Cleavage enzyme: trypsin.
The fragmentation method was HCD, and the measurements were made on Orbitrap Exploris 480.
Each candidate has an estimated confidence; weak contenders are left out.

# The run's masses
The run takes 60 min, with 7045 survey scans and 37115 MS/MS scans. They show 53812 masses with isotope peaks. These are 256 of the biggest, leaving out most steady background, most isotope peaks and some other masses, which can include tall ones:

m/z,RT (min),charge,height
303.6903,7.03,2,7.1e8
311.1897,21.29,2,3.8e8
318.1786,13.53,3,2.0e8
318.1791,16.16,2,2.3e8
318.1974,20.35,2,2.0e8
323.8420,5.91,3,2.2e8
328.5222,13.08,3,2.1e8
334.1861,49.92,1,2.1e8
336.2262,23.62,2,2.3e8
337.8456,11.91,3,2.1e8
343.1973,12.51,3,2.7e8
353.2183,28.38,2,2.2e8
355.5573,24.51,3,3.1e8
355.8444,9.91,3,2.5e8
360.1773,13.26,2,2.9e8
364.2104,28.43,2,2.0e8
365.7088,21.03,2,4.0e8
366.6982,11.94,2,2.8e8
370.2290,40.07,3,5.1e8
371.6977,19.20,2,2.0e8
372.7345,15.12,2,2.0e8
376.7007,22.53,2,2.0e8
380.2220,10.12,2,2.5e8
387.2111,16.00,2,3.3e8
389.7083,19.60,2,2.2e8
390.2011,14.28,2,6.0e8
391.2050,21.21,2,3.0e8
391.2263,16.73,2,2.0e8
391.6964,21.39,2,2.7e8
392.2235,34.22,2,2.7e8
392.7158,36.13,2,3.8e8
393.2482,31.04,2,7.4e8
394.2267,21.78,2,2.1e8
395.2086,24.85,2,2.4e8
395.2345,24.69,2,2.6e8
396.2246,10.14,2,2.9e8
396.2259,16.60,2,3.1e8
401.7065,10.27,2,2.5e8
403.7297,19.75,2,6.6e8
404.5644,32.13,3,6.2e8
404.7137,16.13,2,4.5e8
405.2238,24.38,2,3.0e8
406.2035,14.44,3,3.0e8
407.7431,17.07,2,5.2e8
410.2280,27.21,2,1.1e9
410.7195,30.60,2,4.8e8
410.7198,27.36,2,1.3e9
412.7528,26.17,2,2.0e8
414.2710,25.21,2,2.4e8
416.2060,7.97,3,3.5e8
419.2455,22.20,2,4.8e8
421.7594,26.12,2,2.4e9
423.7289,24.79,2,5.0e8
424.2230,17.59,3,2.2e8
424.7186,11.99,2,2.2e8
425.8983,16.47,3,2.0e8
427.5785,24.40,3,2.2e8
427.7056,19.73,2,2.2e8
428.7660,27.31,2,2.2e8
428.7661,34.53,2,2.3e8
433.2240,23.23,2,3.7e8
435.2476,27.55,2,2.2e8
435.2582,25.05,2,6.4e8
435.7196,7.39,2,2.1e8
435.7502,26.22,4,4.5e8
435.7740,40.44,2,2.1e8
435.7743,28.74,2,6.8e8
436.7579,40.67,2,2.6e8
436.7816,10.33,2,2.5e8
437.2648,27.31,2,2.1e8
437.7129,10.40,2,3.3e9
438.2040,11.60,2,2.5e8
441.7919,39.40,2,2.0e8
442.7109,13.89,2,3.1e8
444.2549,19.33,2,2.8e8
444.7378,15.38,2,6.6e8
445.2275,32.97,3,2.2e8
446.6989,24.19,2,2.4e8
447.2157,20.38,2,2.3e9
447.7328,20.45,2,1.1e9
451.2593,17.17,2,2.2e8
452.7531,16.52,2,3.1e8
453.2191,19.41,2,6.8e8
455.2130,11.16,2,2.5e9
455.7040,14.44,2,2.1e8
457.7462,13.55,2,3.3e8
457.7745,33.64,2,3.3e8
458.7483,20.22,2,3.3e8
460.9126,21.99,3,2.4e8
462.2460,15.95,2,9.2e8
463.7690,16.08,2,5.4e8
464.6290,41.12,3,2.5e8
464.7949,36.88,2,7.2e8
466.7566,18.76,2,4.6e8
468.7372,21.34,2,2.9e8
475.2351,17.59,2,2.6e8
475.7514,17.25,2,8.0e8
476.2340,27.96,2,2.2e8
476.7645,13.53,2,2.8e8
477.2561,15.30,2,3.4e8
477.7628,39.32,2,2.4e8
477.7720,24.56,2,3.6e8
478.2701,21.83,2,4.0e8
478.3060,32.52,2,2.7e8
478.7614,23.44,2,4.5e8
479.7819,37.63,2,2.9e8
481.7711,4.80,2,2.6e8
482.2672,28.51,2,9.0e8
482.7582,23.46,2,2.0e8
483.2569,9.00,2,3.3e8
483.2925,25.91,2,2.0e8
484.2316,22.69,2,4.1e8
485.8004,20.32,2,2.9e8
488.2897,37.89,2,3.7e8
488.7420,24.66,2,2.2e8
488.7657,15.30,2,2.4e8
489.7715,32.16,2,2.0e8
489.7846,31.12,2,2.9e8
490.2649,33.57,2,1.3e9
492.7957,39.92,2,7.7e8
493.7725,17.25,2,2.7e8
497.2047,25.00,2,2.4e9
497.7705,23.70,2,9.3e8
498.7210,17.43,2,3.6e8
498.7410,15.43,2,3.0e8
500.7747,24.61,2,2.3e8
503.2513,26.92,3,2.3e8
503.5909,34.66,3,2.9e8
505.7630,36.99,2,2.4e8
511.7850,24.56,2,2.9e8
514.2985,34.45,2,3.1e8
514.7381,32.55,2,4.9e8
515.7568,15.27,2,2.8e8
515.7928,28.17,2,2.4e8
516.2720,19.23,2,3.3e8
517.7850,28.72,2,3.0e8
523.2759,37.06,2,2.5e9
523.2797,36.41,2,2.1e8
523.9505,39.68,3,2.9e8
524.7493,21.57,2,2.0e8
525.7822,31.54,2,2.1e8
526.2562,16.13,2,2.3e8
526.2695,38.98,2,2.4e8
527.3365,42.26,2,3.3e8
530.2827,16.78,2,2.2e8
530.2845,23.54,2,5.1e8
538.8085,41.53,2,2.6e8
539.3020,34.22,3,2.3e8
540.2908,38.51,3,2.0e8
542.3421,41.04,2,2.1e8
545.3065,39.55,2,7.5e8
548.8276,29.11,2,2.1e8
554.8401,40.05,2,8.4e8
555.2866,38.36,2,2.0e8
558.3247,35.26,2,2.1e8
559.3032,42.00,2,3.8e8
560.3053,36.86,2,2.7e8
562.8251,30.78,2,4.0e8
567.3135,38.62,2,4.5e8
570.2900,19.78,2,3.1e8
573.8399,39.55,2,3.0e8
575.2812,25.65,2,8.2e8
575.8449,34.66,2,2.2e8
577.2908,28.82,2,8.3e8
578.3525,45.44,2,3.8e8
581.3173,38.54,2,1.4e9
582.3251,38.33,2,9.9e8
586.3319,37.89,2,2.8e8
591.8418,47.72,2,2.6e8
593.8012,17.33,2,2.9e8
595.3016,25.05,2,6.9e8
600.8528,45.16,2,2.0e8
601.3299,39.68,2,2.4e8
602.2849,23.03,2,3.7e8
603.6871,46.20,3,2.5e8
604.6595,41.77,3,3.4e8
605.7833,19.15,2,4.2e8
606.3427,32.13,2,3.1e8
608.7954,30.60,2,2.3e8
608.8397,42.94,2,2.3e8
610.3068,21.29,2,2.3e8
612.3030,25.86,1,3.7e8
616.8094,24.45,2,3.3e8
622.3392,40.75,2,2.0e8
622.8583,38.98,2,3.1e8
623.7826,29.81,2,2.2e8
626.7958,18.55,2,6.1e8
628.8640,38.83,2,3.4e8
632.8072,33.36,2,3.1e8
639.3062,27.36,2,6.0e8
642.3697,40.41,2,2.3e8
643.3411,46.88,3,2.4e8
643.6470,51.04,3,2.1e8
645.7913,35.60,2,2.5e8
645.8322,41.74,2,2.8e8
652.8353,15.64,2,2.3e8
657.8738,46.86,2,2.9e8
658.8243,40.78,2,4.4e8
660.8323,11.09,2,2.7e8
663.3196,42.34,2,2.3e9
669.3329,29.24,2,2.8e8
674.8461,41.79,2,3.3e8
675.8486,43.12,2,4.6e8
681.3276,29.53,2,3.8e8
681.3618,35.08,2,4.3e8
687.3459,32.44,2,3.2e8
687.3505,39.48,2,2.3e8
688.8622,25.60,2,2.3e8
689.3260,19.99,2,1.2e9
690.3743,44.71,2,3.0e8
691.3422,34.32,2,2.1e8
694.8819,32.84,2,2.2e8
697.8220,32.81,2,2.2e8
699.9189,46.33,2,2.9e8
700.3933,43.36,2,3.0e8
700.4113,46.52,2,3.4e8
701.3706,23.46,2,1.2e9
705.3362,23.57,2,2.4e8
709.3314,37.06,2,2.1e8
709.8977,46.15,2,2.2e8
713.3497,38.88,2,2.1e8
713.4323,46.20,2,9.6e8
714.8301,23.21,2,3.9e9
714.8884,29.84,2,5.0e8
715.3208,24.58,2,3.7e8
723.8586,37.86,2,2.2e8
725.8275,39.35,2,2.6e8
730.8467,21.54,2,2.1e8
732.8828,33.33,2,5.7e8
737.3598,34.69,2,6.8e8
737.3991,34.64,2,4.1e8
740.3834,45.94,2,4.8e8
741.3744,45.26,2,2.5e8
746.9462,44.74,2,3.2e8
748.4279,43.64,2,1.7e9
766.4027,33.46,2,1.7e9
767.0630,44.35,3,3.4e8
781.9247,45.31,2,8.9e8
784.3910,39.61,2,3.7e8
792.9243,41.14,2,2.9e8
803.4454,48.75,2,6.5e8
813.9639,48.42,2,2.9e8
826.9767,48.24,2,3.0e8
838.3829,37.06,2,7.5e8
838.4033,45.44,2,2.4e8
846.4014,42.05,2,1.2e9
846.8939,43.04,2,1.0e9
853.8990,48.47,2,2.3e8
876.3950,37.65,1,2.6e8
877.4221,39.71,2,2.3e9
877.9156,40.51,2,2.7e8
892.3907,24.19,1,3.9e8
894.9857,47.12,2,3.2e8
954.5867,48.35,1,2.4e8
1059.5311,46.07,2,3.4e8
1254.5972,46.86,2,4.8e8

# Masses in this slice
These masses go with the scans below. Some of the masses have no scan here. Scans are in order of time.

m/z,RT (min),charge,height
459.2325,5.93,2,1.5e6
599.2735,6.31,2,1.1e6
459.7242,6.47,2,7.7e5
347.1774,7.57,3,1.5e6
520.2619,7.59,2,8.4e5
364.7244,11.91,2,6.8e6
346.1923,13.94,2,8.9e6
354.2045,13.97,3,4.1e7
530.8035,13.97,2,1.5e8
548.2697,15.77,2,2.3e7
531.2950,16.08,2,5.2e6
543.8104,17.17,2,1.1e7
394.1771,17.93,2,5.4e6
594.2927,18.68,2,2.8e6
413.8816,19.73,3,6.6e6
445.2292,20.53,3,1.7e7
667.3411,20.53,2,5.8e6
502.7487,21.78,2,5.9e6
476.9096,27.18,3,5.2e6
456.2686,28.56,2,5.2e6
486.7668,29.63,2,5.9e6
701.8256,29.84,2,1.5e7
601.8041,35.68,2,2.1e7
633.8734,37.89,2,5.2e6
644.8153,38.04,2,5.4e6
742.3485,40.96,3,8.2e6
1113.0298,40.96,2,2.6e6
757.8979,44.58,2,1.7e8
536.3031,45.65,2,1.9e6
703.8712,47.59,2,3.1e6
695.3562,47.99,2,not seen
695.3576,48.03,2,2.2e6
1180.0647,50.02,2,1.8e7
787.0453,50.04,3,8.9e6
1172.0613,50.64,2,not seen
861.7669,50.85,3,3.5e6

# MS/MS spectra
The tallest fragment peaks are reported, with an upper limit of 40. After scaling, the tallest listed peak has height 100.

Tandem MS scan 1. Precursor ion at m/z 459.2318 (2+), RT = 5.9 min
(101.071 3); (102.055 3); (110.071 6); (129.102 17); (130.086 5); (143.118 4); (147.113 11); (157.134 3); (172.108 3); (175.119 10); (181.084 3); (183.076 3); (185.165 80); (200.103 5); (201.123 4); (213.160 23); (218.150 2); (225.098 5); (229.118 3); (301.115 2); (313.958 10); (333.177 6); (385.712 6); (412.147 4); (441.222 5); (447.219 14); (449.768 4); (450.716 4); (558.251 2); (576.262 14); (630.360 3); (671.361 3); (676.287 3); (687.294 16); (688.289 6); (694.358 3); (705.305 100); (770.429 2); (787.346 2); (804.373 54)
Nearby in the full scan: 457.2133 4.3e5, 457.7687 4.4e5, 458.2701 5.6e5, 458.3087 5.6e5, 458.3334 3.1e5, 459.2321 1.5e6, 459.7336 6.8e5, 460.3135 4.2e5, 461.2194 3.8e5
Marked peaks:
ion	m/z
imm(E)	102.055
y(1)-H2O+	129.102
y(1)-NH3+	130.086
y(1)+	147.113
a(2)+	185.165
int VE-CO	201.123
b(2)+	213.160
int VE	229.118
int ENG	301.115
y(3)+	333.177
y(4)+	447.219
precursor-NH3++	450.716
y(5)-H2O+	558.251
y(5)+	576.262
y(6)-H2O+	687.294
y(6)+	705.305
y(7)-NH3+	787.346
y(7)+	804.373
Candidate peptides:
- IVEENGEK [99%]

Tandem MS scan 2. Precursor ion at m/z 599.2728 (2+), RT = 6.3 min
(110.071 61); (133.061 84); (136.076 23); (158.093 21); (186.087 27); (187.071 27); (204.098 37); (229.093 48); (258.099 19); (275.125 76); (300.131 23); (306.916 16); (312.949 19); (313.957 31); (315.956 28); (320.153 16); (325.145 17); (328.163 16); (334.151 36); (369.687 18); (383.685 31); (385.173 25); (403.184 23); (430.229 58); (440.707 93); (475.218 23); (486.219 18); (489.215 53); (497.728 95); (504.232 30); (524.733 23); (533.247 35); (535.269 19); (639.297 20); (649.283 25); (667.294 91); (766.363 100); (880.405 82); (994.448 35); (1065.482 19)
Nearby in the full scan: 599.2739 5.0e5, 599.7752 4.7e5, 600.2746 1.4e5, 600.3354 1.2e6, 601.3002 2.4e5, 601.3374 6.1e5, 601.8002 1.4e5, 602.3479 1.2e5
Marked peaks:
ion	m/z
imm(H)	110.071
y(1)+	133.061
imm(Y)	136.076
y(2)-H2O+	186.087
y(2)-NH3+	187.071
y(2)+	204.098
int NN	229.093
b(2)+	275.125
y(3)-H2O+	300.131
b(5)-H2O++	325.145
int VNN	328.163
b(5)++	334.151
b(6)++	383.685
b(3)-H2O+	385.173
b(3)+	403.184
b(7)++	440.707
b(4)-H2O+	486.219
b(8)-NH3++	489.215
b(8)++	497.728
b(4)+	504.232
b(9)-NH3++	524.733
b(9)++	533.247
a(5)+	639.297
b(5)-H2O+	649.283
b(5)+	667.294
b(6)+	766.363
b(7)+	880.405
b(8)+	994.448
b(9)+	1065.482
Candidate peptides:
- HHQTYVNNAN [99%]

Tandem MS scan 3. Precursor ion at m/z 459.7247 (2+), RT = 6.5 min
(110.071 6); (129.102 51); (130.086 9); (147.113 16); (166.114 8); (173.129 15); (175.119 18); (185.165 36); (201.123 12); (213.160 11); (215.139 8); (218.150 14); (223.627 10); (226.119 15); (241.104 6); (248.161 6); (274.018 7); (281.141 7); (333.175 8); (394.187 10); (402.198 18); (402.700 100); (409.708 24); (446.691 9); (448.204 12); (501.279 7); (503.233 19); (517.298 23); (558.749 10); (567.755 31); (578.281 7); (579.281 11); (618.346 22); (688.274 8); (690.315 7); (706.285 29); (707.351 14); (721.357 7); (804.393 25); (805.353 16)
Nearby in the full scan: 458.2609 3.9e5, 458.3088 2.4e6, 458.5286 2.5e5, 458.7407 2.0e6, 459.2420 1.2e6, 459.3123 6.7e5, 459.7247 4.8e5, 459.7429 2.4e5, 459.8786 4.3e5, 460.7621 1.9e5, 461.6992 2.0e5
Relative to scan 1, the neutral mass is about 0.99 Da heavier. Shared peaks include scan 1's b(2)+, y(1)+ and y(3)+. Shifted by that mass: that scan's y(4)+ to 448.204, y(6)+ to 706.285, y(7)+ to 805.353.
Marked peaks:
ion	m/z
y(1)-H2O+	129.102
y(1)-NH3+	130.086
y(1)+	147.113
a(2)+	185.165
b(2)+	213.160
y(3)+	333.175
y(4)+	448.204
y(6)-H2O+	688.274
y(6)+	706.285
y(7)+	805.353
Candidate peptides:
- IVEEN[+0.9840]GEK [99%]

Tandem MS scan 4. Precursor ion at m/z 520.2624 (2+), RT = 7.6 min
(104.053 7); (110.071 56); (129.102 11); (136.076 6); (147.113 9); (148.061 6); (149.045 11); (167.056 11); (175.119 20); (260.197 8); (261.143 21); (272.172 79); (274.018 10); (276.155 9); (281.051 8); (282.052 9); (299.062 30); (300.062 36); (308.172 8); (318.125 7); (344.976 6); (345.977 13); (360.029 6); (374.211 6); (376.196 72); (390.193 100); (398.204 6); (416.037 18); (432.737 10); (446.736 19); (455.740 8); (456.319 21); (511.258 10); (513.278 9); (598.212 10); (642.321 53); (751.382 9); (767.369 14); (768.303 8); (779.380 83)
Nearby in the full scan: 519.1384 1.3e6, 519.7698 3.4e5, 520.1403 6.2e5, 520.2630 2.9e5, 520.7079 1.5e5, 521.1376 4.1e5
Marked peaks:
ion	m/z
imm(H)	110.071
y(1)+	148.061
y(2)+	261.143
b(6)++	390.193
y(3)+	398.204
b(7)++	446.736
precursor-H2O++	511.258
b(4)+	513.278
b(5)+	642.321
a(6)+	751.382
b(6)+	779.380
Candidate peptides:
- VRQEEHIE [95%]

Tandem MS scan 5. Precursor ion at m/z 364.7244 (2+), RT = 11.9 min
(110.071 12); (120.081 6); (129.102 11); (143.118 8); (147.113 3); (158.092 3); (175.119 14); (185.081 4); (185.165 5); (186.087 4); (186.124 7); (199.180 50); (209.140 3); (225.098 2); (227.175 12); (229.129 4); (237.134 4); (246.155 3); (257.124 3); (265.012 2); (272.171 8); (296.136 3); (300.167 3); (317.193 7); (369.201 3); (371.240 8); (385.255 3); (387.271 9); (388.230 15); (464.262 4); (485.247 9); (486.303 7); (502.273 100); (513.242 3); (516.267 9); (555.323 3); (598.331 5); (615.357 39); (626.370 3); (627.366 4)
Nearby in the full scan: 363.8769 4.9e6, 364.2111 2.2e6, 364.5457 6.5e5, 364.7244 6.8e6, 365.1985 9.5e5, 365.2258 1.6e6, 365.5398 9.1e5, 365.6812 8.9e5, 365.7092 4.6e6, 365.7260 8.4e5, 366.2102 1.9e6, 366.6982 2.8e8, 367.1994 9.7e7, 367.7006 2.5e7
Marked peaks:
ion	m/z
y(1)-NH3+	158.092
y(1)+	175.119
int NA	186.087
a(2)+	199.180
b(2)+	227.175
y(2)-NH3+	229.129
y(2)+	246.155
int NAA	257.124
y(3)-NH3+	300.167
y(3)+	317.193
y(4)+	388.230
y(5)-NH3+	485.247
y(5)+	502.273
y(6)-NH3+	598.331
y(6)+	615.357
Candidate peptides:
- ILNAAAR [95%]
- LLNAAAR [5%]
The sequence fits with Ile and with Leu.

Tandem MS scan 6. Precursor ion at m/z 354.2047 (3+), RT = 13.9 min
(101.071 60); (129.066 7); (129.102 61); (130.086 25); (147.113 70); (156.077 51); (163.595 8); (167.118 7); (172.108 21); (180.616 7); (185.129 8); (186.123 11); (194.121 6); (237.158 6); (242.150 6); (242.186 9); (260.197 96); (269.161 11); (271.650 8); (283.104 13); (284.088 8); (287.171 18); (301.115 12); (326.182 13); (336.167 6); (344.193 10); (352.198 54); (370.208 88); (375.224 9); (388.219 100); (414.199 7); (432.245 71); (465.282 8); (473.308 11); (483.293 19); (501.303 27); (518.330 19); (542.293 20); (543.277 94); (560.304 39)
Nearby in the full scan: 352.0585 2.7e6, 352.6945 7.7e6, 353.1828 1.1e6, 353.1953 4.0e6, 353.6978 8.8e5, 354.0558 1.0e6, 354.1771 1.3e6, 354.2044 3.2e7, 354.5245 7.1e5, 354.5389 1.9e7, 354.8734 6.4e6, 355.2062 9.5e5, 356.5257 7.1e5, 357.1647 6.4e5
Marked peaks:
ion	m/z
imm(Q)	101.071
y(1)-H2O+	129.102
y(1)-NH3+	130.086
y(1)+	147.113
b(2)+	186.123
b(5)-H2O++	242.150
y(2)-H2O+	242.186
y(2)+	260.197
b(3)-H2O+	269.161
y(5)-H2O++	271.650
b(3)+	287.171
int QGD	301.115
b(4)-H2O+	370.208
y(3)+	375.224
b(4)+	388.219
int LQGD	414.199
y(4)+	432.245
a(5)+	473.308
b(5)-H2O+	483.293
b(5)+	501.303
y(5)-H2O+	542.293
y(5)-NH3+	543.277
y(5)+	560.304
Candidate peptides:
- KGTTLQGDLK [99%]

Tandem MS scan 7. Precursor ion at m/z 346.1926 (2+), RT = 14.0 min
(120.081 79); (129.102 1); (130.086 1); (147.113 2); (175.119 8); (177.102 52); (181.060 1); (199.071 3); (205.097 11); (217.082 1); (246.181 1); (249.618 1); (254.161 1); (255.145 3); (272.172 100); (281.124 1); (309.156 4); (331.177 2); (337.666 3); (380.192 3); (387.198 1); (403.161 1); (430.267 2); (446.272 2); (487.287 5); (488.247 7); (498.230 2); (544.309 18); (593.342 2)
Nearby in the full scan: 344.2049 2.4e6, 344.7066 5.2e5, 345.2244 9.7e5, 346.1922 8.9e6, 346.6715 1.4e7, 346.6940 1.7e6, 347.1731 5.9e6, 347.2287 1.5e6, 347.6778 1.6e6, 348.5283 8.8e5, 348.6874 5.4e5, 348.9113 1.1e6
Marked peaks:
ion	m/z
imm(F)	120.081
y(1)-H2O+	129.102
y(1)-NH3+	130.086
y(1)+	147.113
a(2)+	177.102
b(2)+	205.097
y(2)+	246.181
y(4)+	430.267
y(5)+	487.287
y(6)+	544.309
Candidate peptides:
- FGGPSVK [99%]

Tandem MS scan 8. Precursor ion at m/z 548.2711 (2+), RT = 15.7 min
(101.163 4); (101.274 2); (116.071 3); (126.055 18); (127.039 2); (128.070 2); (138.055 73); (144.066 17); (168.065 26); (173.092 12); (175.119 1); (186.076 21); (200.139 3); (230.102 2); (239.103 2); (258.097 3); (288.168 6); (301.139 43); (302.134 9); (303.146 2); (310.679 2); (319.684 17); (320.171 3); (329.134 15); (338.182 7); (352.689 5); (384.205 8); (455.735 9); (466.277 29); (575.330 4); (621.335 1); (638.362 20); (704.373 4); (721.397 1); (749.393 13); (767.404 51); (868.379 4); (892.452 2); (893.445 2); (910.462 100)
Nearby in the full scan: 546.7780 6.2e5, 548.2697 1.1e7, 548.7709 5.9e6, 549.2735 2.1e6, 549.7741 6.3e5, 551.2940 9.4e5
Marked peaks: none made
Candidate peptides: not identified

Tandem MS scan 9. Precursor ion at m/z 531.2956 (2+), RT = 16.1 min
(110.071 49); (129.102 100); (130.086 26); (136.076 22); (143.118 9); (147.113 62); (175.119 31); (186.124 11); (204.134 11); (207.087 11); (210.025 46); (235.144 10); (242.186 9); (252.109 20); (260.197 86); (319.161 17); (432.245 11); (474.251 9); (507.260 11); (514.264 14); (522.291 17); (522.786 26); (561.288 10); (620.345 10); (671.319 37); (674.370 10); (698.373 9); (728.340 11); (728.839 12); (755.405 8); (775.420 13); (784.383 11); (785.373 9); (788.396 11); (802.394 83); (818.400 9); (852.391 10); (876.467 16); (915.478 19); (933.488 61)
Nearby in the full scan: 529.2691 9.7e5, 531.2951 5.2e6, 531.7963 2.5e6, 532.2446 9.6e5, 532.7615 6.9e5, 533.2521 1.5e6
Relative to scan 6, the neutral mass is about 0.98 Da heavier. The peaks in common include that scan's b(2)+, y(1)+, y(2)+ and y(4)+. Shifted by that mass: scan 6's y(5)+ to 561.288.
Marked peaks:
ion	m/z
y(1)-H2O+	129.102
y(1)-NH3+	130.086
y(1)+	147.113
b(2)+	186.124
y(2)-H2O+	242.186
y(2)+	260.197
y(4)+	432.245
precursor-H2O++	522.291
precursor-NH3++	522.786
y(5)+	561.288
y(6)+	674.370
y(7)+	775.420
b(8)-H2O+	784.383
b(8)-NH3+	785.373
b(8)+	802.394
y(8)+	876.467
b(9)+	915.478
y(9)+	933.488
Candidate peptides:
- KGTTLQ[+0.9840]GDLK [99%]

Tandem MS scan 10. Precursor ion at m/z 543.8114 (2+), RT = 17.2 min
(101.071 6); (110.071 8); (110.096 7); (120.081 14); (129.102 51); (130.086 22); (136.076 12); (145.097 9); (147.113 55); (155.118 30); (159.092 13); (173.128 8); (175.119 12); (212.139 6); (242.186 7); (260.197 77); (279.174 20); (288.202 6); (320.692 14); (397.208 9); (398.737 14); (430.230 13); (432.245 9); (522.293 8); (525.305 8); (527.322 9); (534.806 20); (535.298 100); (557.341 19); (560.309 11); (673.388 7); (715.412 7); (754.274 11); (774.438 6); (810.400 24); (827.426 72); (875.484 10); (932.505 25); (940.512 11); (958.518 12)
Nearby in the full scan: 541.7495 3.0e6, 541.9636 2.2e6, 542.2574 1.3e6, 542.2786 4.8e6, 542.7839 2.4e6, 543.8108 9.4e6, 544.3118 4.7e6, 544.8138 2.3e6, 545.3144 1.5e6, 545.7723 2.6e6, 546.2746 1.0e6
Against scan 6, the neutral mass is about 26.02 Da heavier. The peaks in common include scan 6's y(1)+, y(2)+, y(4)+ and y(5)+. Shifted by that mass: that scan's b(2)+ to 212.139, b(5)+ to 527.322.
Marked peaks:
ion	m/z
imm(Q)	101.071
y(1)-H2O+	129.102
y(1)-NH3+	130.086
y(1)+	147.113
b(1)+	155.118
b(2)+	212.139
y(2)-H2O+	242.186
y(2)+	260.197
b(4)-NH3+	397.208
y(4)+	432.245
b(5)+	527.322
precursor-H2O++	534.806
precursor-NH3++	535.298
y(5)+	560.309
y(6)+	673.388
y(7)+	774.438
b(8)-NH3+	810.400
b(8)+	827.426
y(8)+	875.484
y(9)+	932.505
b(9)+	940.512
Candidate peptides:
- [+26.0157]-KGTTLQGDLK [90%]

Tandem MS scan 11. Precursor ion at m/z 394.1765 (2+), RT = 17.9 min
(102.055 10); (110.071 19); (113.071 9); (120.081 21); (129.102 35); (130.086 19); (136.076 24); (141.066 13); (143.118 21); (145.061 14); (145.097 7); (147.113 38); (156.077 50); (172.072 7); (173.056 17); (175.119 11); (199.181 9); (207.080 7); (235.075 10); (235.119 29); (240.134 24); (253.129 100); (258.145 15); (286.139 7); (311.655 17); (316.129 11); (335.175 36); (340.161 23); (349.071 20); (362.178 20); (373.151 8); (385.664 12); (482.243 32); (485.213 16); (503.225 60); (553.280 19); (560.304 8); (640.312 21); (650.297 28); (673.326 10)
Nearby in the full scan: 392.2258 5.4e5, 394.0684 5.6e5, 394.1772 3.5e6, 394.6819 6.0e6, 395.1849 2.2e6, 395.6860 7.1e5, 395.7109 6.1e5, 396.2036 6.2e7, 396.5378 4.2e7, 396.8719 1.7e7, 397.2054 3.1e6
Marked peaks:
ion	m/z
imm(F)	120.081
y(1)-H2O+	129.102
y(1)-NH3+	130.086
y(1)+	147.113
a(2)+	207.080
b(2)+	235.075
y(6)-H2O++	311.655
y(3)+	335.175
precursor-CH4SO++	362.178
precursor-NH3++	385.664
y(4)+	482.243
y(5)+	553.280
y(6)+	640.312
Candidate peptides:
- M[+15.9949]SAFGMK [99%]

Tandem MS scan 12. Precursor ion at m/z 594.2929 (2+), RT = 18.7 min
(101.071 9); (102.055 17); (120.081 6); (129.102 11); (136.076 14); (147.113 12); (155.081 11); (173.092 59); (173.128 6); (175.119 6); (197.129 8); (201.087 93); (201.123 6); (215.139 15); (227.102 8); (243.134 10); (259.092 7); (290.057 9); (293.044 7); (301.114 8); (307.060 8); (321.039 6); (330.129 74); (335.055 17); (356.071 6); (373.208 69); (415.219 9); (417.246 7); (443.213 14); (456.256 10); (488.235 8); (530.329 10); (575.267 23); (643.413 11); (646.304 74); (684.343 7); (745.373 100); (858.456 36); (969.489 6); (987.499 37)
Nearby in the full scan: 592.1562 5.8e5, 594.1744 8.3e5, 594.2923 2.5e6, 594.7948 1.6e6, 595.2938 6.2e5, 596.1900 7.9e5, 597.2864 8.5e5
Marked peaks:
ion	m/z
imm(E)	102.055
y(1)-H2O+	129.102
y(1)+	147.113
a(2)+	173.092
b(2)+	201.087
int EI-CO	215.139
int PE	227.102
int EI	243.134
int EE	259.092
b(3)+	330.129
y(3)+	373.208
a(4)+	415.219
b(4)+	443.213
y(4)+	488.235
y(5)+	575.267
y(6)+	646.304
y(7)+	745.373
y(8)+	858.456
y(9)-H2O+	969.489
y(9)+	987.499
Candidate peptides:
- AEEIVASDPEK [99%]

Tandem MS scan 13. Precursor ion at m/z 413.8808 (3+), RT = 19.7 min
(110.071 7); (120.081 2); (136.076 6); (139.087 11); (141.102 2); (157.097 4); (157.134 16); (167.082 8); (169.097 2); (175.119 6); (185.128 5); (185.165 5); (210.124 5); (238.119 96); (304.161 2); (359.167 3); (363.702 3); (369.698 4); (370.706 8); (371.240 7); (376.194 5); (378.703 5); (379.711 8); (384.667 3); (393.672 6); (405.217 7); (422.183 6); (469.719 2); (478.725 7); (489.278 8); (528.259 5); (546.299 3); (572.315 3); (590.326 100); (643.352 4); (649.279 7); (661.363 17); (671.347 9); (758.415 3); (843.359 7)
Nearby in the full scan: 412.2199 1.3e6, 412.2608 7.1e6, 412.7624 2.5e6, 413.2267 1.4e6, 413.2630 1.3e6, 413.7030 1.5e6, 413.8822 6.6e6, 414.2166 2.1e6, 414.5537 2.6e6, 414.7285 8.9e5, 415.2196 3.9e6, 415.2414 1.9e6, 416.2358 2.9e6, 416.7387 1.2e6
Marked peaks:
ion	m/z
imm(H)	110.071
a(2)+	157.134
y(1)+	175.119
b(2)+	185.128
y(2)+	304.161
y(6)-H2O++	384.667
y(6)++	393.672
y(7)++	422.183
y(8)-H2O++	469.719
y(8)++	478.725
y(9)++	528.259
y(5)+	649.279
y(7)+	843.359
Candidate peptides:
- ALVLGHTDEER [99%]

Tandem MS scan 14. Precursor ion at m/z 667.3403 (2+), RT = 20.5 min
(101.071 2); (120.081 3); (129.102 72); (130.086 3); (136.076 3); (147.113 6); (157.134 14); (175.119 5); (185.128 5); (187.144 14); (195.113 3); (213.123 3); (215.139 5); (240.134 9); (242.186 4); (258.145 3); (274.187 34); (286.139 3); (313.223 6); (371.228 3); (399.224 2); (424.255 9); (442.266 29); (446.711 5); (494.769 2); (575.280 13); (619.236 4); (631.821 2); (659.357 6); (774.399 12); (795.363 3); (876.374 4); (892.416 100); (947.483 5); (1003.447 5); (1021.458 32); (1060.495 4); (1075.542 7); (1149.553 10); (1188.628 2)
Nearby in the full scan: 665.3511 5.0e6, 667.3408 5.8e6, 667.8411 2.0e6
Marked peaks:
ion	m/z
imm(Y)	136.076
a(2)+	157.134
y(1)+	175.119
b(2)+	185.128
int KE-H2O	240.134
int LK	242.186
int KE	258.145
y(2)+	274.187
b(3)+	313.223
int LKE	371.228
b(4)-H2O+	424.255
b(4)+	442.266
y(7)++	446.711
y(9)++	575.280
int PENYD	619.236
y(10)++	631.821
y(6)+	795.363
y(7)+	892.416
y(8)-H2O+	1003.447
y(8)+	1021.458
b(9)+	1060.495
y(9)+	1149.553
Candidate peptides:
- ALKEPENYDVR [99%]

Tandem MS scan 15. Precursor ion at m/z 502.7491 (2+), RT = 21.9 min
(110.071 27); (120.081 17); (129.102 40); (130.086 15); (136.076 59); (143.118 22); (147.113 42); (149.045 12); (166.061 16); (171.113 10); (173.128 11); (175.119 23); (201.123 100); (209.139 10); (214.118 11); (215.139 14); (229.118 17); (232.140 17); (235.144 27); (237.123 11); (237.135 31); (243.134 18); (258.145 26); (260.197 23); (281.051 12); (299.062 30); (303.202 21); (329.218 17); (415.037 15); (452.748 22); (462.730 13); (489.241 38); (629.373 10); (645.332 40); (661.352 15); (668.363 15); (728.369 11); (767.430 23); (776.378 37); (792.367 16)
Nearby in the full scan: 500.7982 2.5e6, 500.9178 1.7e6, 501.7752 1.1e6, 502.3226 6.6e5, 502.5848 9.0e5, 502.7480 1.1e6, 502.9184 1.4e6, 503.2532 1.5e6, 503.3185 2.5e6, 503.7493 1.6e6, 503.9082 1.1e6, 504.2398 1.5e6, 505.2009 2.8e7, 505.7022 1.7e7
Marked peaks:
ion	m/z
y(1)-H2O+	129.102
y(1)-NH3+	130.086
y(1)+	147.113
a(2)+	201.123
b(2)+	229.118
y(6)+	661.352
y(7)+	776.378
Candidate peptides:
- DLDTDIQGK [90%]

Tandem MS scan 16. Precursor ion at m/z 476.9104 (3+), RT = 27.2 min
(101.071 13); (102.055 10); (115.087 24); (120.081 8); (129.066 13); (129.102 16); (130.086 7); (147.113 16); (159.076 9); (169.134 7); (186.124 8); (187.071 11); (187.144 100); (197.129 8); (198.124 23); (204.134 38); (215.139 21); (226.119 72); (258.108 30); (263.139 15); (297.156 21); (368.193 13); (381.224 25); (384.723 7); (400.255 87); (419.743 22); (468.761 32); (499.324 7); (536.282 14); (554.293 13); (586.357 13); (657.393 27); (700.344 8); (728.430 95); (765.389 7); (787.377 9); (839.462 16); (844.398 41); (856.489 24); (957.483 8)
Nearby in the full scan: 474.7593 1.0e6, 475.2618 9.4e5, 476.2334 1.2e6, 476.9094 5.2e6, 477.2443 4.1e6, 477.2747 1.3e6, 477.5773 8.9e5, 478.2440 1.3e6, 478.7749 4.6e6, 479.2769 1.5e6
Marked peaks:
ion	m/z
imm(E)	102.055
y(1)-H2O+	129.102
y(1)-NH3+	130.086
y(1)+	147.113
a(2)+	187.144
b(2)-H2O+	197.129
b(2)+	215.139
int AGE	258.108
y(3)+	381.224
y(6)+	700.344
y(7)+	787.377
y(8)+	844.398
y(9)+	957.483
Candidate peptides:
- TIAGEIGSSTMPHK [99%]

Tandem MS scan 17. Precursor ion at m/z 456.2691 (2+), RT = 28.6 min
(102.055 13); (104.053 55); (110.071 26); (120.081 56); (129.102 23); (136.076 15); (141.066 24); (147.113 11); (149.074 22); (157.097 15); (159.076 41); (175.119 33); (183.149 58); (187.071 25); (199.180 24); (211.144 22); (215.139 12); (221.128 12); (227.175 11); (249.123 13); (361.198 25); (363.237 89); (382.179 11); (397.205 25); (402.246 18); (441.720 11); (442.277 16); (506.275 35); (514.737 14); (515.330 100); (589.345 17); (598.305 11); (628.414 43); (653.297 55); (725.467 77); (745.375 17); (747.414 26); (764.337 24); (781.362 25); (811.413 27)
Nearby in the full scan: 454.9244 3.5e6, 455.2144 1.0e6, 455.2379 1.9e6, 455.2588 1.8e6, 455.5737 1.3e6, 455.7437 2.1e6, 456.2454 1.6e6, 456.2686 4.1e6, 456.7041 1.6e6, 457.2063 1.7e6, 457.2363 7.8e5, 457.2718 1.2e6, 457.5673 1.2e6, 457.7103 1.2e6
Marked peaks:
ion	m/z
imm(E)	102.055
a(2)+	159.076
y(1)+	175.119
b(2)+	187.071
y(6)++	363.237
b(4)+	397.205
y(3)+	402.246
y(4)+	515.330
y(5)+	628.414
y(6)+	725.467
Candidate peptides:
- GEPILQVR [98%]

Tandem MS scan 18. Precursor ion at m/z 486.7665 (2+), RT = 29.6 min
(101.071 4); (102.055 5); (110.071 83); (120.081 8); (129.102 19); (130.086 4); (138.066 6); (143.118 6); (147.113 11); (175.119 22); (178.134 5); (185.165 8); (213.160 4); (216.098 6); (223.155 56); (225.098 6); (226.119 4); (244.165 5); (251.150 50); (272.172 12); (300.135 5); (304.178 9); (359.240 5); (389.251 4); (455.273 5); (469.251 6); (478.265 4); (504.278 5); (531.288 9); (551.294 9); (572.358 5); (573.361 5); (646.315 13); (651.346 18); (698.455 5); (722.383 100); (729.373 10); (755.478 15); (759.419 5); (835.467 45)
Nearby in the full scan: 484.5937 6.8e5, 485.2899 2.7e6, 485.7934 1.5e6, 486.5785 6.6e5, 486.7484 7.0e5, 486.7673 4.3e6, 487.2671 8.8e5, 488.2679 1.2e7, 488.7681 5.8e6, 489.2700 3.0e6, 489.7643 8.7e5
Marked peaks:
ion	m/z
imm(E)	102.055
imm(H)	110.071
imm(F)	120.081
y(1)+	175.119
a(2)+	223.155
b(2)+	251.150
b(3)-H2O+	304.178
b(4)+	469.251
y(4)+	504.278
y(5)+	651.346
y(6)+	722.383
y(7)+	835.467
Candidate peptides:
- HLAFLSER [99%]
Probably mixed in: SHVINM[+15.9949]LDGDALR [z=3] - b(2)+ 225.098, y(3)+ 359.240, y(5)+ 531.288, b(5)+ 551.294, y(6)+ 646.315

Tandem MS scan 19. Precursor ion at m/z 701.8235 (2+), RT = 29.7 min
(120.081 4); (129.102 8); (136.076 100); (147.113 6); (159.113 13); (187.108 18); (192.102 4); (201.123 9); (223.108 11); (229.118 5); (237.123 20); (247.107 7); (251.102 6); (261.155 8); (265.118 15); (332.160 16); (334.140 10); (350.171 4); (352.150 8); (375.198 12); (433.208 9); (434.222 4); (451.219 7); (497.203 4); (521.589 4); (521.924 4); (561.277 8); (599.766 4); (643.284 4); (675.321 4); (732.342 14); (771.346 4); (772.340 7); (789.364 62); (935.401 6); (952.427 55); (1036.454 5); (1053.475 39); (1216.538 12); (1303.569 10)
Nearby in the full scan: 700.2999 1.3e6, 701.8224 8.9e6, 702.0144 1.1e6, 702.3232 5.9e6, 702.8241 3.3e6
Marked peaks: none made
Candidate peptides: not identified

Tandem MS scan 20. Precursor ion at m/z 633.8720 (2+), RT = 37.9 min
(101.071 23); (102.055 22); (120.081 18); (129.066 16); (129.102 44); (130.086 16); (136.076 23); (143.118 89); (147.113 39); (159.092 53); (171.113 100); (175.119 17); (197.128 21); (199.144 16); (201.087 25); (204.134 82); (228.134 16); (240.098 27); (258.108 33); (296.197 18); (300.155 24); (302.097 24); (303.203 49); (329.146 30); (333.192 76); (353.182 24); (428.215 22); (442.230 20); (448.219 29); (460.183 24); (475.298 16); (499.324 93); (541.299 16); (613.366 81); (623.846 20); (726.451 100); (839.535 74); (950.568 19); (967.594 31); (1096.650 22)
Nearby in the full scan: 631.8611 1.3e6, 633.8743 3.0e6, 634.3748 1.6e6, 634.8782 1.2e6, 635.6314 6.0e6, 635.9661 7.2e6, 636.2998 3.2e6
Marked peaks:
ion	m/z
imm(Q)	101.071
imm(E)	102.055
y(1)-H2O+	129.102
y(1)-NH3+	130.086
a(2)+	143.118
y(1)+	147.113
b(2)+	171.113
int PV	197.128
int VV	199.144
int AE	201.087
y(2)+	204.134
int LN	228.134
int EQ-H2O	240.098
int EQ	258.108
int PVV	296.197
b(3)+	300.155
y(3)+	303.203
int AEQ	329.146
b(4)+	428.215
int AEQL	442.230
y(5)+	499.324
b(5)+	541.299
y(6)+	613.366
y(7)+	726.451
y(8)+	839.535
y(9)-NH3+	950.568
y(9)+	967.594
Candidate peptides:
- VAEQLLNPVVGK [99%]

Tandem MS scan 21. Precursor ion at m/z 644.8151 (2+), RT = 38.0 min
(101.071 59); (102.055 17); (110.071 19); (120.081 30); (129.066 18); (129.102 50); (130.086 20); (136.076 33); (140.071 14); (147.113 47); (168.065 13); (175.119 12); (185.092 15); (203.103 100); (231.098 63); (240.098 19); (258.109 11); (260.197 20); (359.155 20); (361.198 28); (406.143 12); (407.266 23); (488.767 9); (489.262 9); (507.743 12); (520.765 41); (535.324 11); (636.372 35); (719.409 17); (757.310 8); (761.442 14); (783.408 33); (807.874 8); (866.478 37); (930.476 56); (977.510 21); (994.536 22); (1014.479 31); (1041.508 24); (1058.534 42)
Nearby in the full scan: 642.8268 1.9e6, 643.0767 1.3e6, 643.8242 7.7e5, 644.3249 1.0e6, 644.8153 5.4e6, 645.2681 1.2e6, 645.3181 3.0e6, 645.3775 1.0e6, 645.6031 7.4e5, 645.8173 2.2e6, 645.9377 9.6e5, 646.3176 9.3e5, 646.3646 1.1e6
Marked peaks:
ion	m/z
imm(Q)	101.071
imm(E)	102.055
imm(F)	120.081
y(1)-H2O+	129.102
y(1)-NH3+	130.086
y(1)+	147.113
a(2)+	203.103
b(2)+	231.098
int EQ-H2O	240.098
int EQ	258.109
y(2)+	260.197
b(3)+	359.155
y(3)+	407.266
y(8)-H2O++	520.765
y(4)+	535.324
y(5)+	636.372
y(6)-CH4SO+	719.409
y(6)+	783.408
y(7)-CH4SO+	866.478
y(7)+	930.476
y(8)-CH4SO+	994.536
y(8)-NH3+	1041.508
y(8)+	1058.534
Candidate peptides:
- TEQFM[+15.9949]TQFLK [99%]

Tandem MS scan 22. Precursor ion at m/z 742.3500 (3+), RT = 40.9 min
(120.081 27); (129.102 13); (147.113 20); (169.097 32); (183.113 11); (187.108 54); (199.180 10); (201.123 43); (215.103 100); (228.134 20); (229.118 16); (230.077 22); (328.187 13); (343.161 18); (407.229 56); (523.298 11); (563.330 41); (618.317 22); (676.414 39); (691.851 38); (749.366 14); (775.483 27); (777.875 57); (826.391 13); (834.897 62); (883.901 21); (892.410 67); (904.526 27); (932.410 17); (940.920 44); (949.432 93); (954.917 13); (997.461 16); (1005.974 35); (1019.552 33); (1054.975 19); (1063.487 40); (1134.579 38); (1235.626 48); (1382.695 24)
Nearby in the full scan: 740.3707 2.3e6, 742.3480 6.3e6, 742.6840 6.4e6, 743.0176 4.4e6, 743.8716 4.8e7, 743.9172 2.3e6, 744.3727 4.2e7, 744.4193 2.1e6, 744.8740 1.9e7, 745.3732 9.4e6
Marked peaks:
ion	m/z
imm(F)	120.081
y(1)-H2O+	129.102
y(1)+	147.113
a(2)+	187.108
int DL-CO	201.123
b(2)+	215.103
int LN	228.134
int DL	229.118
int ND	230.077
b(3)+	328.187
int DLN	343.161
y(3)+	407.229
y(4)+	563.330
y(10)++	618.317
y(5)+	676.414
y(11)++	691.851
y(12)++	749.366
y(6)+	775.483
y(13)++	777.875
y(14)-NH3++	826.391
y(14)++	834.897
y(15)-NH3++	883.901
y(15)++	892.410
y(7)+	904.526
y(16)-NH3++	940.920
y(16)++	949.432
y(17)-NH3++	997.461
y(17)++	1005.974
y(8)+	1019.552
y(18)-NH3++	1054.975
y(18)++	1063.487
y(9)+	1134.579
y(10)+	1235.626
y(11)+	1382.695
Candidate peptides:
- VDLNDNGDFTDDEVLRPYK [99%]

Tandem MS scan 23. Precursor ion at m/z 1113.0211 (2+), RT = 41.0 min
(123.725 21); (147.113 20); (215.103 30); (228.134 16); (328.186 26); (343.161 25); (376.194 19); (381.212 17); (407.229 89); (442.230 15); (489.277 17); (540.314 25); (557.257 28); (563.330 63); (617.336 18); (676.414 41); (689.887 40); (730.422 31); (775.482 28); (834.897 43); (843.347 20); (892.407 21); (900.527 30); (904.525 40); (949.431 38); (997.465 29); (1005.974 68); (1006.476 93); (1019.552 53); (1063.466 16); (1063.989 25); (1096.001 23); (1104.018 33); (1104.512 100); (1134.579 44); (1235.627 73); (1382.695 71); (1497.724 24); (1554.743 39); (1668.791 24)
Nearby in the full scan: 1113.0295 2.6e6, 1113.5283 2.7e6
The same neutral mass as scan 22, at another charge and at about the same time. Recurring here: that scan's y(8)+, y(9)+, y(10)+, y(11)+, y(14)++, y(15)++, y(16)++ and y(17)++.
Marked peaks:
ion	m/z
y(1)+	147.113
b(2)+	215.103
int LN	228.134
b(3)+	328.186
int DLN	343.161
y(3)+	407.229
b(4)+	442.230
b(5)+	557.257
y(4)+	563.330
y(5)+	676.414
y(6)+	775.482
y(14)++	834.897
b(8)+	843.347
y(15)++	892.407
y(7)+	904.525
y(16)++	949.431
y(17)-NH3++	997.465
y(17)++	1005.974
y(17)++ M+1	1006.476
y(8)+	1019.552
precursor-H2O++	1104.018
precursor-NH3++	1104.512
y(9)+	1134.579
y(10)+	1235.627
y(11)+	1382.695
y(12)+	1497.724
y(13)+	1554.743
y(14)+	1668.791
Candidate peptides:
- VDLNDNGDFTDDEVLRPYK [99%]

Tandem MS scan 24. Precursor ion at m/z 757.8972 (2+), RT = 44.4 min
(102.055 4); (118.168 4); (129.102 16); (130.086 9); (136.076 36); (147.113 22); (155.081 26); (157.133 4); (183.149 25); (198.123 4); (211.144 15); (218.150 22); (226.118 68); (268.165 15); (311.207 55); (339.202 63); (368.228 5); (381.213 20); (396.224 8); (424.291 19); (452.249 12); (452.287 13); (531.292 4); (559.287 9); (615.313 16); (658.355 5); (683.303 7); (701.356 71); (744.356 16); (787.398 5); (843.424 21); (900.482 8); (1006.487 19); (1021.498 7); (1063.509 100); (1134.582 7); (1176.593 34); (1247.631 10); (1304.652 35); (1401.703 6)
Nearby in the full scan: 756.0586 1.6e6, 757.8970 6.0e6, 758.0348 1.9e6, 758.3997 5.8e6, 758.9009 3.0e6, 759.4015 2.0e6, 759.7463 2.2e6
Marked peaks:
ion	m/z
imm(E)	102.055
y(1)-H2O+	129.102
y(1)-NH3+	130.086
imm(Y)	136.076
y(1)+	147.113
int PG	155.081
a(2)+	183.149
b(2)+	211.144
y(2)+	218.150
int PGA	226.118
b(3)+	268.165
a(4)+	311.207
b(4)+	339.202
y(3)+	381.213
int PGAIG	396.224
a(5)+	424.291
y(4)+	452.249
b(5)+	452.287
int PGAIGY	559.287
y(5)+	615.313
y(13)++	701.356
y(6)+	744.356
y(7)+	843.424
b(9)+	900.482
y(8)+	1006.487
y(9)+	1063.509
b(11)+	1134.582
y(10)+	1176.593
y(11)+	1247.631
y(12)+	1304.652
y(13)+	1401.703
Candidate peptides:
- LPGAIGYVEYAYAK [99%]

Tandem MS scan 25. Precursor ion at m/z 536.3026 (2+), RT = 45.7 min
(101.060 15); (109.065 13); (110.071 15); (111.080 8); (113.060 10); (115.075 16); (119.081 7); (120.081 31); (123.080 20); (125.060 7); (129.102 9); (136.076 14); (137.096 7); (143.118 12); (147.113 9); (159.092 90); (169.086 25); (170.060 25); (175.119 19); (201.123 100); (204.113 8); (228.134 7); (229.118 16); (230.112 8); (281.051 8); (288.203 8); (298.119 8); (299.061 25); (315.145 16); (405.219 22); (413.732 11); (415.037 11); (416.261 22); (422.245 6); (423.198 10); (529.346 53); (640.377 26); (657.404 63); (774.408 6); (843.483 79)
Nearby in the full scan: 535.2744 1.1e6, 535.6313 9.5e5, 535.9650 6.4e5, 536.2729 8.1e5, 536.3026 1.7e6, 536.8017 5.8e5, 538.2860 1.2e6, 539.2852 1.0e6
Marked peaks:
ion	m/z
imm(W)	159.092
y(1)+	175.119
a(2)+	201.123
b(2)+	229.118
y(2)+	288.203
int WQ	315.145
y(6)-NH3++	413.732
y(3)+	416.261
y(6)++	422.245
y(4)+	529.346
y(5)-NH3+	640.377
y(5)+	657.404
y(6)+	843.483
Candidate peptides:
- DIWQLQLR [99%]

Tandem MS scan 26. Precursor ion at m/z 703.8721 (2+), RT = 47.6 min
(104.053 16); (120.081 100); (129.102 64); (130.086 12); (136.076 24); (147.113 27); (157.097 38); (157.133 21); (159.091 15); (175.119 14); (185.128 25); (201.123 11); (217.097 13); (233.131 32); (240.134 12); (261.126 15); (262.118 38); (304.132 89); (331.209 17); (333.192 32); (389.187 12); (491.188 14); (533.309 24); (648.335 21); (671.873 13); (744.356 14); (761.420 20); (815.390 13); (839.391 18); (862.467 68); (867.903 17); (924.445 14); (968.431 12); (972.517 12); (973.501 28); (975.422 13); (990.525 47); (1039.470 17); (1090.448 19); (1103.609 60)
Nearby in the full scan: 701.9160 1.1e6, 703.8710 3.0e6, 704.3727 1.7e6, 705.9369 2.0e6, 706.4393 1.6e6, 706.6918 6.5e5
Marked peaks:
ion	m/z
imm(M)	104.053
a(2)+	129.102
y(1)-NH3+	130.086
y(1)+	147.113
b(2)+	157.097
imm(W)	159.091
int SL	201.123
int M[+15.9949]L-CO	233.131
b(3)-CH4SO+	240.134
int M[+15.9949]L	261.126
b(3)+	304.132
y(2)+	333.192
int M[+15.9949]LQ	389.187
y(4)+	533.309
y(5)+	648.335
precursor-CH4SO++	671.873
y(6)+	761.420
y(7)+	862.467
y(8)-H2O+	972.517
y(8)-NH3+	973.501
y(8)+	990.525
y(9)+	1103.609
Candidate peptides:
- GVM[+15.9949]LQTLDSLWK [99%]

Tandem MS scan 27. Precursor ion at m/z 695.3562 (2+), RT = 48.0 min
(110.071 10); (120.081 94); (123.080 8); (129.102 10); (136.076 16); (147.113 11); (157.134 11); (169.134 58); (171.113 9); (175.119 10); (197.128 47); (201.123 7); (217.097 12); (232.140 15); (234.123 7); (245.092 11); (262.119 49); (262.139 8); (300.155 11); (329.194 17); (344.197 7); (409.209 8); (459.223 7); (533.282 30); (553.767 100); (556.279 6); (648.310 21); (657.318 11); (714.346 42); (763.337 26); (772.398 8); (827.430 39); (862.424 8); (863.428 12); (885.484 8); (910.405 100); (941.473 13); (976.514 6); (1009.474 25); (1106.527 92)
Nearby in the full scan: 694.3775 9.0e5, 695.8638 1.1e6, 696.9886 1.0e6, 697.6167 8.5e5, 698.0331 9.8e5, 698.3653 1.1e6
Marked peaks:
ion	m/z
imm(F)	120.081
int PV-CO	169.134
b(2)+	171.113
y(1)+	175.119
int PV	197.128
y(2)+	232.140
y(3)+	329.194
int PVF	344.197
int PVFD	459.223
y(5)+	533.282
y(10)++	553.767
y(6)+	648.310
y(7)+	763.337
y(8)+	910.405
y(9)+	1009.474
y(10)+	1106.527
Candidate peptides:
- LGIPVFDDGFPGR [90%]

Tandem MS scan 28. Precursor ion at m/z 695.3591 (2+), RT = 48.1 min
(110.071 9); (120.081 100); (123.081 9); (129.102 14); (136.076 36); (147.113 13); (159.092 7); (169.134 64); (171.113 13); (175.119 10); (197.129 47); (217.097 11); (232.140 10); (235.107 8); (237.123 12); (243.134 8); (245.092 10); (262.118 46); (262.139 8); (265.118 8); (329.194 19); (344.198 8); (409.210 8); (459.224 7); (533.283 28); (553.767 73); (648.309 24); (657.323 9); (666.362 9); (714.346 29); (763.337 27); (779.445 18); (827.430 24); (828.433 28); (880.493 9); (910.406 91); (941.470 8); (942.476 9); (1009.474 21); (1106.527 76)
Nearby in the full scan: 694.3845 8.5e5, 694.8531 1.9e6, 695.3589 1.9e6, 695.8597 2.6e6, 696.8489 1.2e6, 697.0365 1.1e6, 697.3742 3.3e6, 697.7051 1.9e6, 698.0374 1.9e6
Same precursor as scan 27 and at about the same time. Recurring here: that scan's y(3)+, y(5)+, y(6)+, y(7)+, y(8)+, y(9)+, y(10)+ and y(10)++.
Marked peaks:
ion	m/z
imm(F)	120.081
int PV-CO	169.134
b(2)+	171.113
y(1)+	175.119
int PV	197.129
y(2)+	232.140
y(3)+	329.194
int PVF	344.198
int PVFD	459.224
y(5)+	533.283
y(10)++	553.767
y(6)+	648.309
y(7)+	763.337
y(8)+	910.406
y(9)+	1009.474
y(10)+	1106.527
Candidate peptides:
- LGIPVFDDGFPGR [99%]

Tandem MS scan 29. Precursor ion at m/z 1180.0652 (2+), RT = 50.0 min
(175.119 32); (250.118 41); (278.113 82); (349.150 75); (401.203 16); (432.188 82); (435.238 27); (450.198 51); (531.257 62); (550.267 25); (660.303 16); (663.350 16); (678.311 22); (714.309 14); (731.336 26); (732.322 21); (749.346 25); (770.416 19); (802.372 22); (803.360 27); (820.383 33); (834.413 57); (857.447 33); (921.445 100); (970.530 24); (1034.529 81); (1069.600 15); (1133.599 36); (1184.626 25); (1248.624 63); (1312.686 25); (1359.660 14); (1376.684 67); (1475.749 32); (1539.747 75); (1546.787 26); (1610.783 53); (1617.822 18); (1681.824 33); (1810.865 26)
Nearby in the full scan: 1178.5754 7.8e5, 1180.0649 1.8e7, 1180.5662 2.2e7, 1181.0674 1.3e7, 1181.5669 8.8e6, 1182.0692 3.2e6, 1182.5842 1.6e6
Marked peaks:
ion	m/z
y(1)+	175.119
a(2)+	250.118
b(2)+	278.113
b(3)+	349.150
int ATVE	401.203
b(4)-H2O+	432.188
y(3)+	435.238
b(4)+	450.198
b(5)-H2O+	531.257
y(4)+	550.267
b(6)-H2O+	660.303
y(5)+	663.350
b(6)+	678.311
b(7)-H2O+	731.336
b(7)-NH3+	732.322
b(7)+	749.346
y(7)-CH4SO+	770.416
b(8)-H2O+	802.372
b(8)-NH3+	803.360
b(8)+	820.383
y(7)+	834.413
y(8)-CH4SO+	857.447
y(8)+	921.445
y(9)-CH4SO+	970.530
y(9)+	1034.529
y(10)-CH4SO+	1069.600
y(10)+	1133.599
y(11)-CH4SO+	1184.626
y(11)+	1248.624
y(12)-CH4SO+	1312.686
y(12)-NH3+	1359.660
y(12)+	1376.684
y(13)-CH4SO+	1475.749
y(13)+	1539.747
y(14)-CH4SO+	1546.787
y(14)+	1610.783
y(15)-CH4SO+	1617.822
y(15)+	1681.824
y(16)+	1810.865
Candidate peptides:
- NYATVEAAYQDVLSGNLDM[+15.9949]IR [99%]

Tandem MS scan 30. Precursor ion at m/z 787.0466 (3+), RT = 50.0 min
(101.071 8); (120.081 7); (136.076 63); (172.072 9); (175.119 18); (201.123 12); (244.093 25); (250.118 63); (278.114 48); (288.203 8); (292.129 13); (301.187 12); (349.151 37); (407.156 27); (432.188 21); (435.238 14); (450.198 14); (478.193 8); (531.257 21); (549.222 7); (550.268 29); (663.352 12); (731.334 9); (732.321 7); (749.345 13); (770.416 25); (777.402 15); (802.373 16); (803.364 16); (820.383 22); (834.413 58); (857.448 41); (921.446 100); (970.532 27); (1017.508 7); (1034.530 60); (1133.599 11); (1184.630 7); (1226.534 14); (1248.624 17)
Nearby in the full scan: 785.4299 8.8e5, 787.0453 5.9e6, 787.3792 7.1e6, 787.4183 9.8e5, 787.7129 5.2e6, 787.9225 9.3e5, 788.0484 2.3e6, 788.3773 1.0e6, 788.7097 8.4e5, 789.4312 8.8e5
Same neutral mass as scan 29, in a different charge state and at about the same time. Recurring here: scan 29's y(3)+, y(4)+, y(5)+, y(7)+, y(8)+, y(9)+, y(10)+ and y(11)+.
Marked peaks:
ion	m/z
imm(Q)	101.071
imm(Y)	136.076
int GN	172.072
y(1)+	175.119
int TV	201.123
int QD	244.093
a(2)+	250.118
b(2)+	278.114
y(2)+	288.203
int YQ	292.129
b(3)+	349.151
int YQD	407.156
b(4)-H2O+	432.188
y(3)+	435.238
b(4)+	450.198
int AYQD	478.193
b(5)-H2O+	531.257
y(4)+	550.268
y(5)+	663.352
b(7)-H2O+	731.334
b(7)-NH3+	732.321
b(7)+	749.345
y(7)-CH4SO+	770.416
b(8)-H2O+	802.373
b(8)-NH3+	803.364
b(8)+	820.383
y(7)+	834.413
y(8)-CH4SO+	857.448
y(8)+	921.446
y(9)-CH4SO+	970.532
y(9)-NH3+	1017.508
y(9)+	1034.530
y(10)+	1133.599
y(11)-CH4SO+	1184.630
b(11)+	1226.534
y(11)+	1248.624
Candidate peptides:
- NYATVEAAYQDVLSGNLDM[+15.9949]IR [99%]

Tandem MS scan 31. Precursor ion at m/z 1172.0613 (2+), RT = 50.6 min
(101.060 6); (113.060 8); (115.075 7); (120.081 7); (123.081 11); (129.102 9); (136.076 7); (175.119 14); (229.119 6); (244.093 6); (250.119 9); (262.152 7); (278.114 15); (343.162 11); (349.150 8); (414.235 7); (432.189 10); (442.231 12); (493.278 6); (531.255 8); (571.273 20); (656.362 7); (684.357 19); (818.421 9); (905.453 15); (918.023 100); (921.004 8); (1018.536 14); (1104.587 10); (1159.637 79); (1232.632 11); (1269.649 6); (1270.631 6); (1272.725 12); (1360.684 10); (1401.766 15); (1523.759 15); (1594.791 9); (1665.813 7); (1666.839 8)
Compared with scan 29, this peptide measures about 16.01 Da lighter. Recurring here: that scan's b(2)+, b(3)+ and y(1)+. Moved by the same mass: that scan's y(7)+ to 818.421, y(8)+ to 905.453, y(9)+ to 1018.536, y(11)+ to 1232.632, y(12)+ to 1360.684.
Marked peaks:
ion	m/z
imm(Y)	136.076
y(1)+	175.119
a(2)+	250.119
b(2)+	278.114
int QDV	343.162
b(3)+	349.150
b(4)-H2O+	432.189
b(5)-H2O+	531.255
y(7)+	818.421
y(8)+	905.453
y(9)+	1018.536
y(11)+	1232.632
y(12)+	1360.684
y(13)+	1523.759
y(14)+	1594.791
Candidate peptides:
- NYATVEAAYQDVLSGNLDMIR [90%]

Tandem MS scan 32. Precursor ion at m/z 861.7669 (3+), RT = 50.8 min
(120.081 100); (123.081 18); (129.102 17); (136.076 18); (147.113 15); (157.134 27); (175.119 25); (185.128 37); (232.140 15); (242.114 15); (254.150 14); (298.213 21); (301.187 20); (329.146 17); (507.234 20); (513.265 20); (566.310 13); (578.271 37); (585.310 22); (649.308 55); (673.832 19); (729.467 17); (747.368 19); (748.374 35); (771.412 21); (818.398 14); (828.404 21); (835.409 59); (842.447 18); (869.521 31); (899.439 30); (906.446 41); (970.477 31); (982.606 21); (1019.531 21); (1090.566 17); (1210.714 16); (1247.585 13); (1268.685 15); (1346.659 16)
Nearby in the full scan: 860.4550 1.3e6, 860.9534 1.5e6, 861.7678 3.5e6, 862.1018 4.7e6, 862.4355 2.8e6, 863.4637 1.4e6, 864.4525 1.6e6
Marked peaks:
ion	m/z
imm(F)	120.081
imm(Y)	136.076
int AL-CO	157.134
y(1)+	175.119
int AL	185.128
y(2)+	232.140
b(3)-H2O+	242.114
int PGV	254.150
y(4)+	507.234
b(6)+	513.265
y(5)+	578.271
y(6)-CH4SO+	585.310
y(6)+	649.308
b(8)+	747.368
y(7)+	748.374
y(8)-CH4SO+	771.412
b(9)+	818.398
y(8)+	835.409
y(9)-CH4SO+	842.447
y(9)+	906.446
y(10)+	1019.531
y(11)+	1090.566
b(14)+	1247.585
b(15)+	1346.659
Candidate peptides:
- TSAPGVYAAGDVTGVFALASVAAM[+15.9949]QGR [99%]

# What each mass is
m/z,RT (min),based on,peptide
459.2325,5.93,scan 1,IVEENGEK
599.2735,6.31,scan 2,HHQTYVNNAN
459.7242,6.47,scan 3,IVEEN[+0.9840]GEK
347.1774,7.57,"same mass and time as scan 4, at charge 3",VRQEEHIE
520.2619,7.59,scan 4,VRQEEHIE
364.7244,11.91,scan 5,ILNAAAR
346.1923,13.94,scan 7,FGGPSVK
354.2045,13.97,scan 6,KGTTLQGDLK
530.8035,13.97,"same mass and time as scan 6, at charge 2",KGTTLQGDLK
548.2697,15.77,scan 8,not assigned
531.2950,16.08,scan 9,KGTTLQ[+0.9840]GDLK
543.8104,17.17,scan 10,[+26.0157]-KGTTLQGDLK
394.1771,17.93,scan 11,M[+15.9949]SAFGMK
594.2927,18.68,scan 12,AEEIVASDPEK
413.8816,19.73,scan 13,ALVLGHTDEER
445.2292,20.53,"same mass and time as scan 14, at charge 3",ALKEPENYDVR
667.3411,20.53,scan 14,ALKEPENYDVR
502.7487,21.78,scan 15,DLDTDIQGK
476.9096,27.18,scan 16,TIAGEIGSSTMPHK
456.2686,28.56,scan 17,GEPILQVR
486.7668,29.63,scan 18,HLAFLSER
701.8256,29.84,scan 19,not assigned
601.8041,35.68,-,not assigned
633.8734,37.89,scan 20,VAEQLLNPVVGK
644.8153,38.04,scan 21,TEQFM[+15.9949]TQFLK
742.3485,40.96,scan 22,VDLNDNGDFTDDEVLRPYK
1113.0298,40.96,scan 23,VDLNDNGDFTDDEVLRPYK
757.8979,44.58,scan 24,LPGAIGYVEYAYAK
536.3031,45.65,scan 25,DIWQLQLR
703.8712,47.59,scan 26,GVM[+15.9949]LQTLDSLWK
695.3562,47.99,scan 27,LGIPVFDDGFPGR
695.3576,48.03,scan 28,LGIPVFDDGFPGR
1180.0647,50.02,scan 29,NYATVEAAYQDVLSGNLDM[+15.9949]IR
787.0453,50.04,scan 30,NYATVEAAYQDVLSGNLDM[+15.9949]IR
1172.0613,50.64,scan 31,NYATVEAAYQDVLSGNLDMIR
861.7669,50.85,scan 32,TSAPGVYAAGDVTGVFALASVAAM[+15.9949]QGR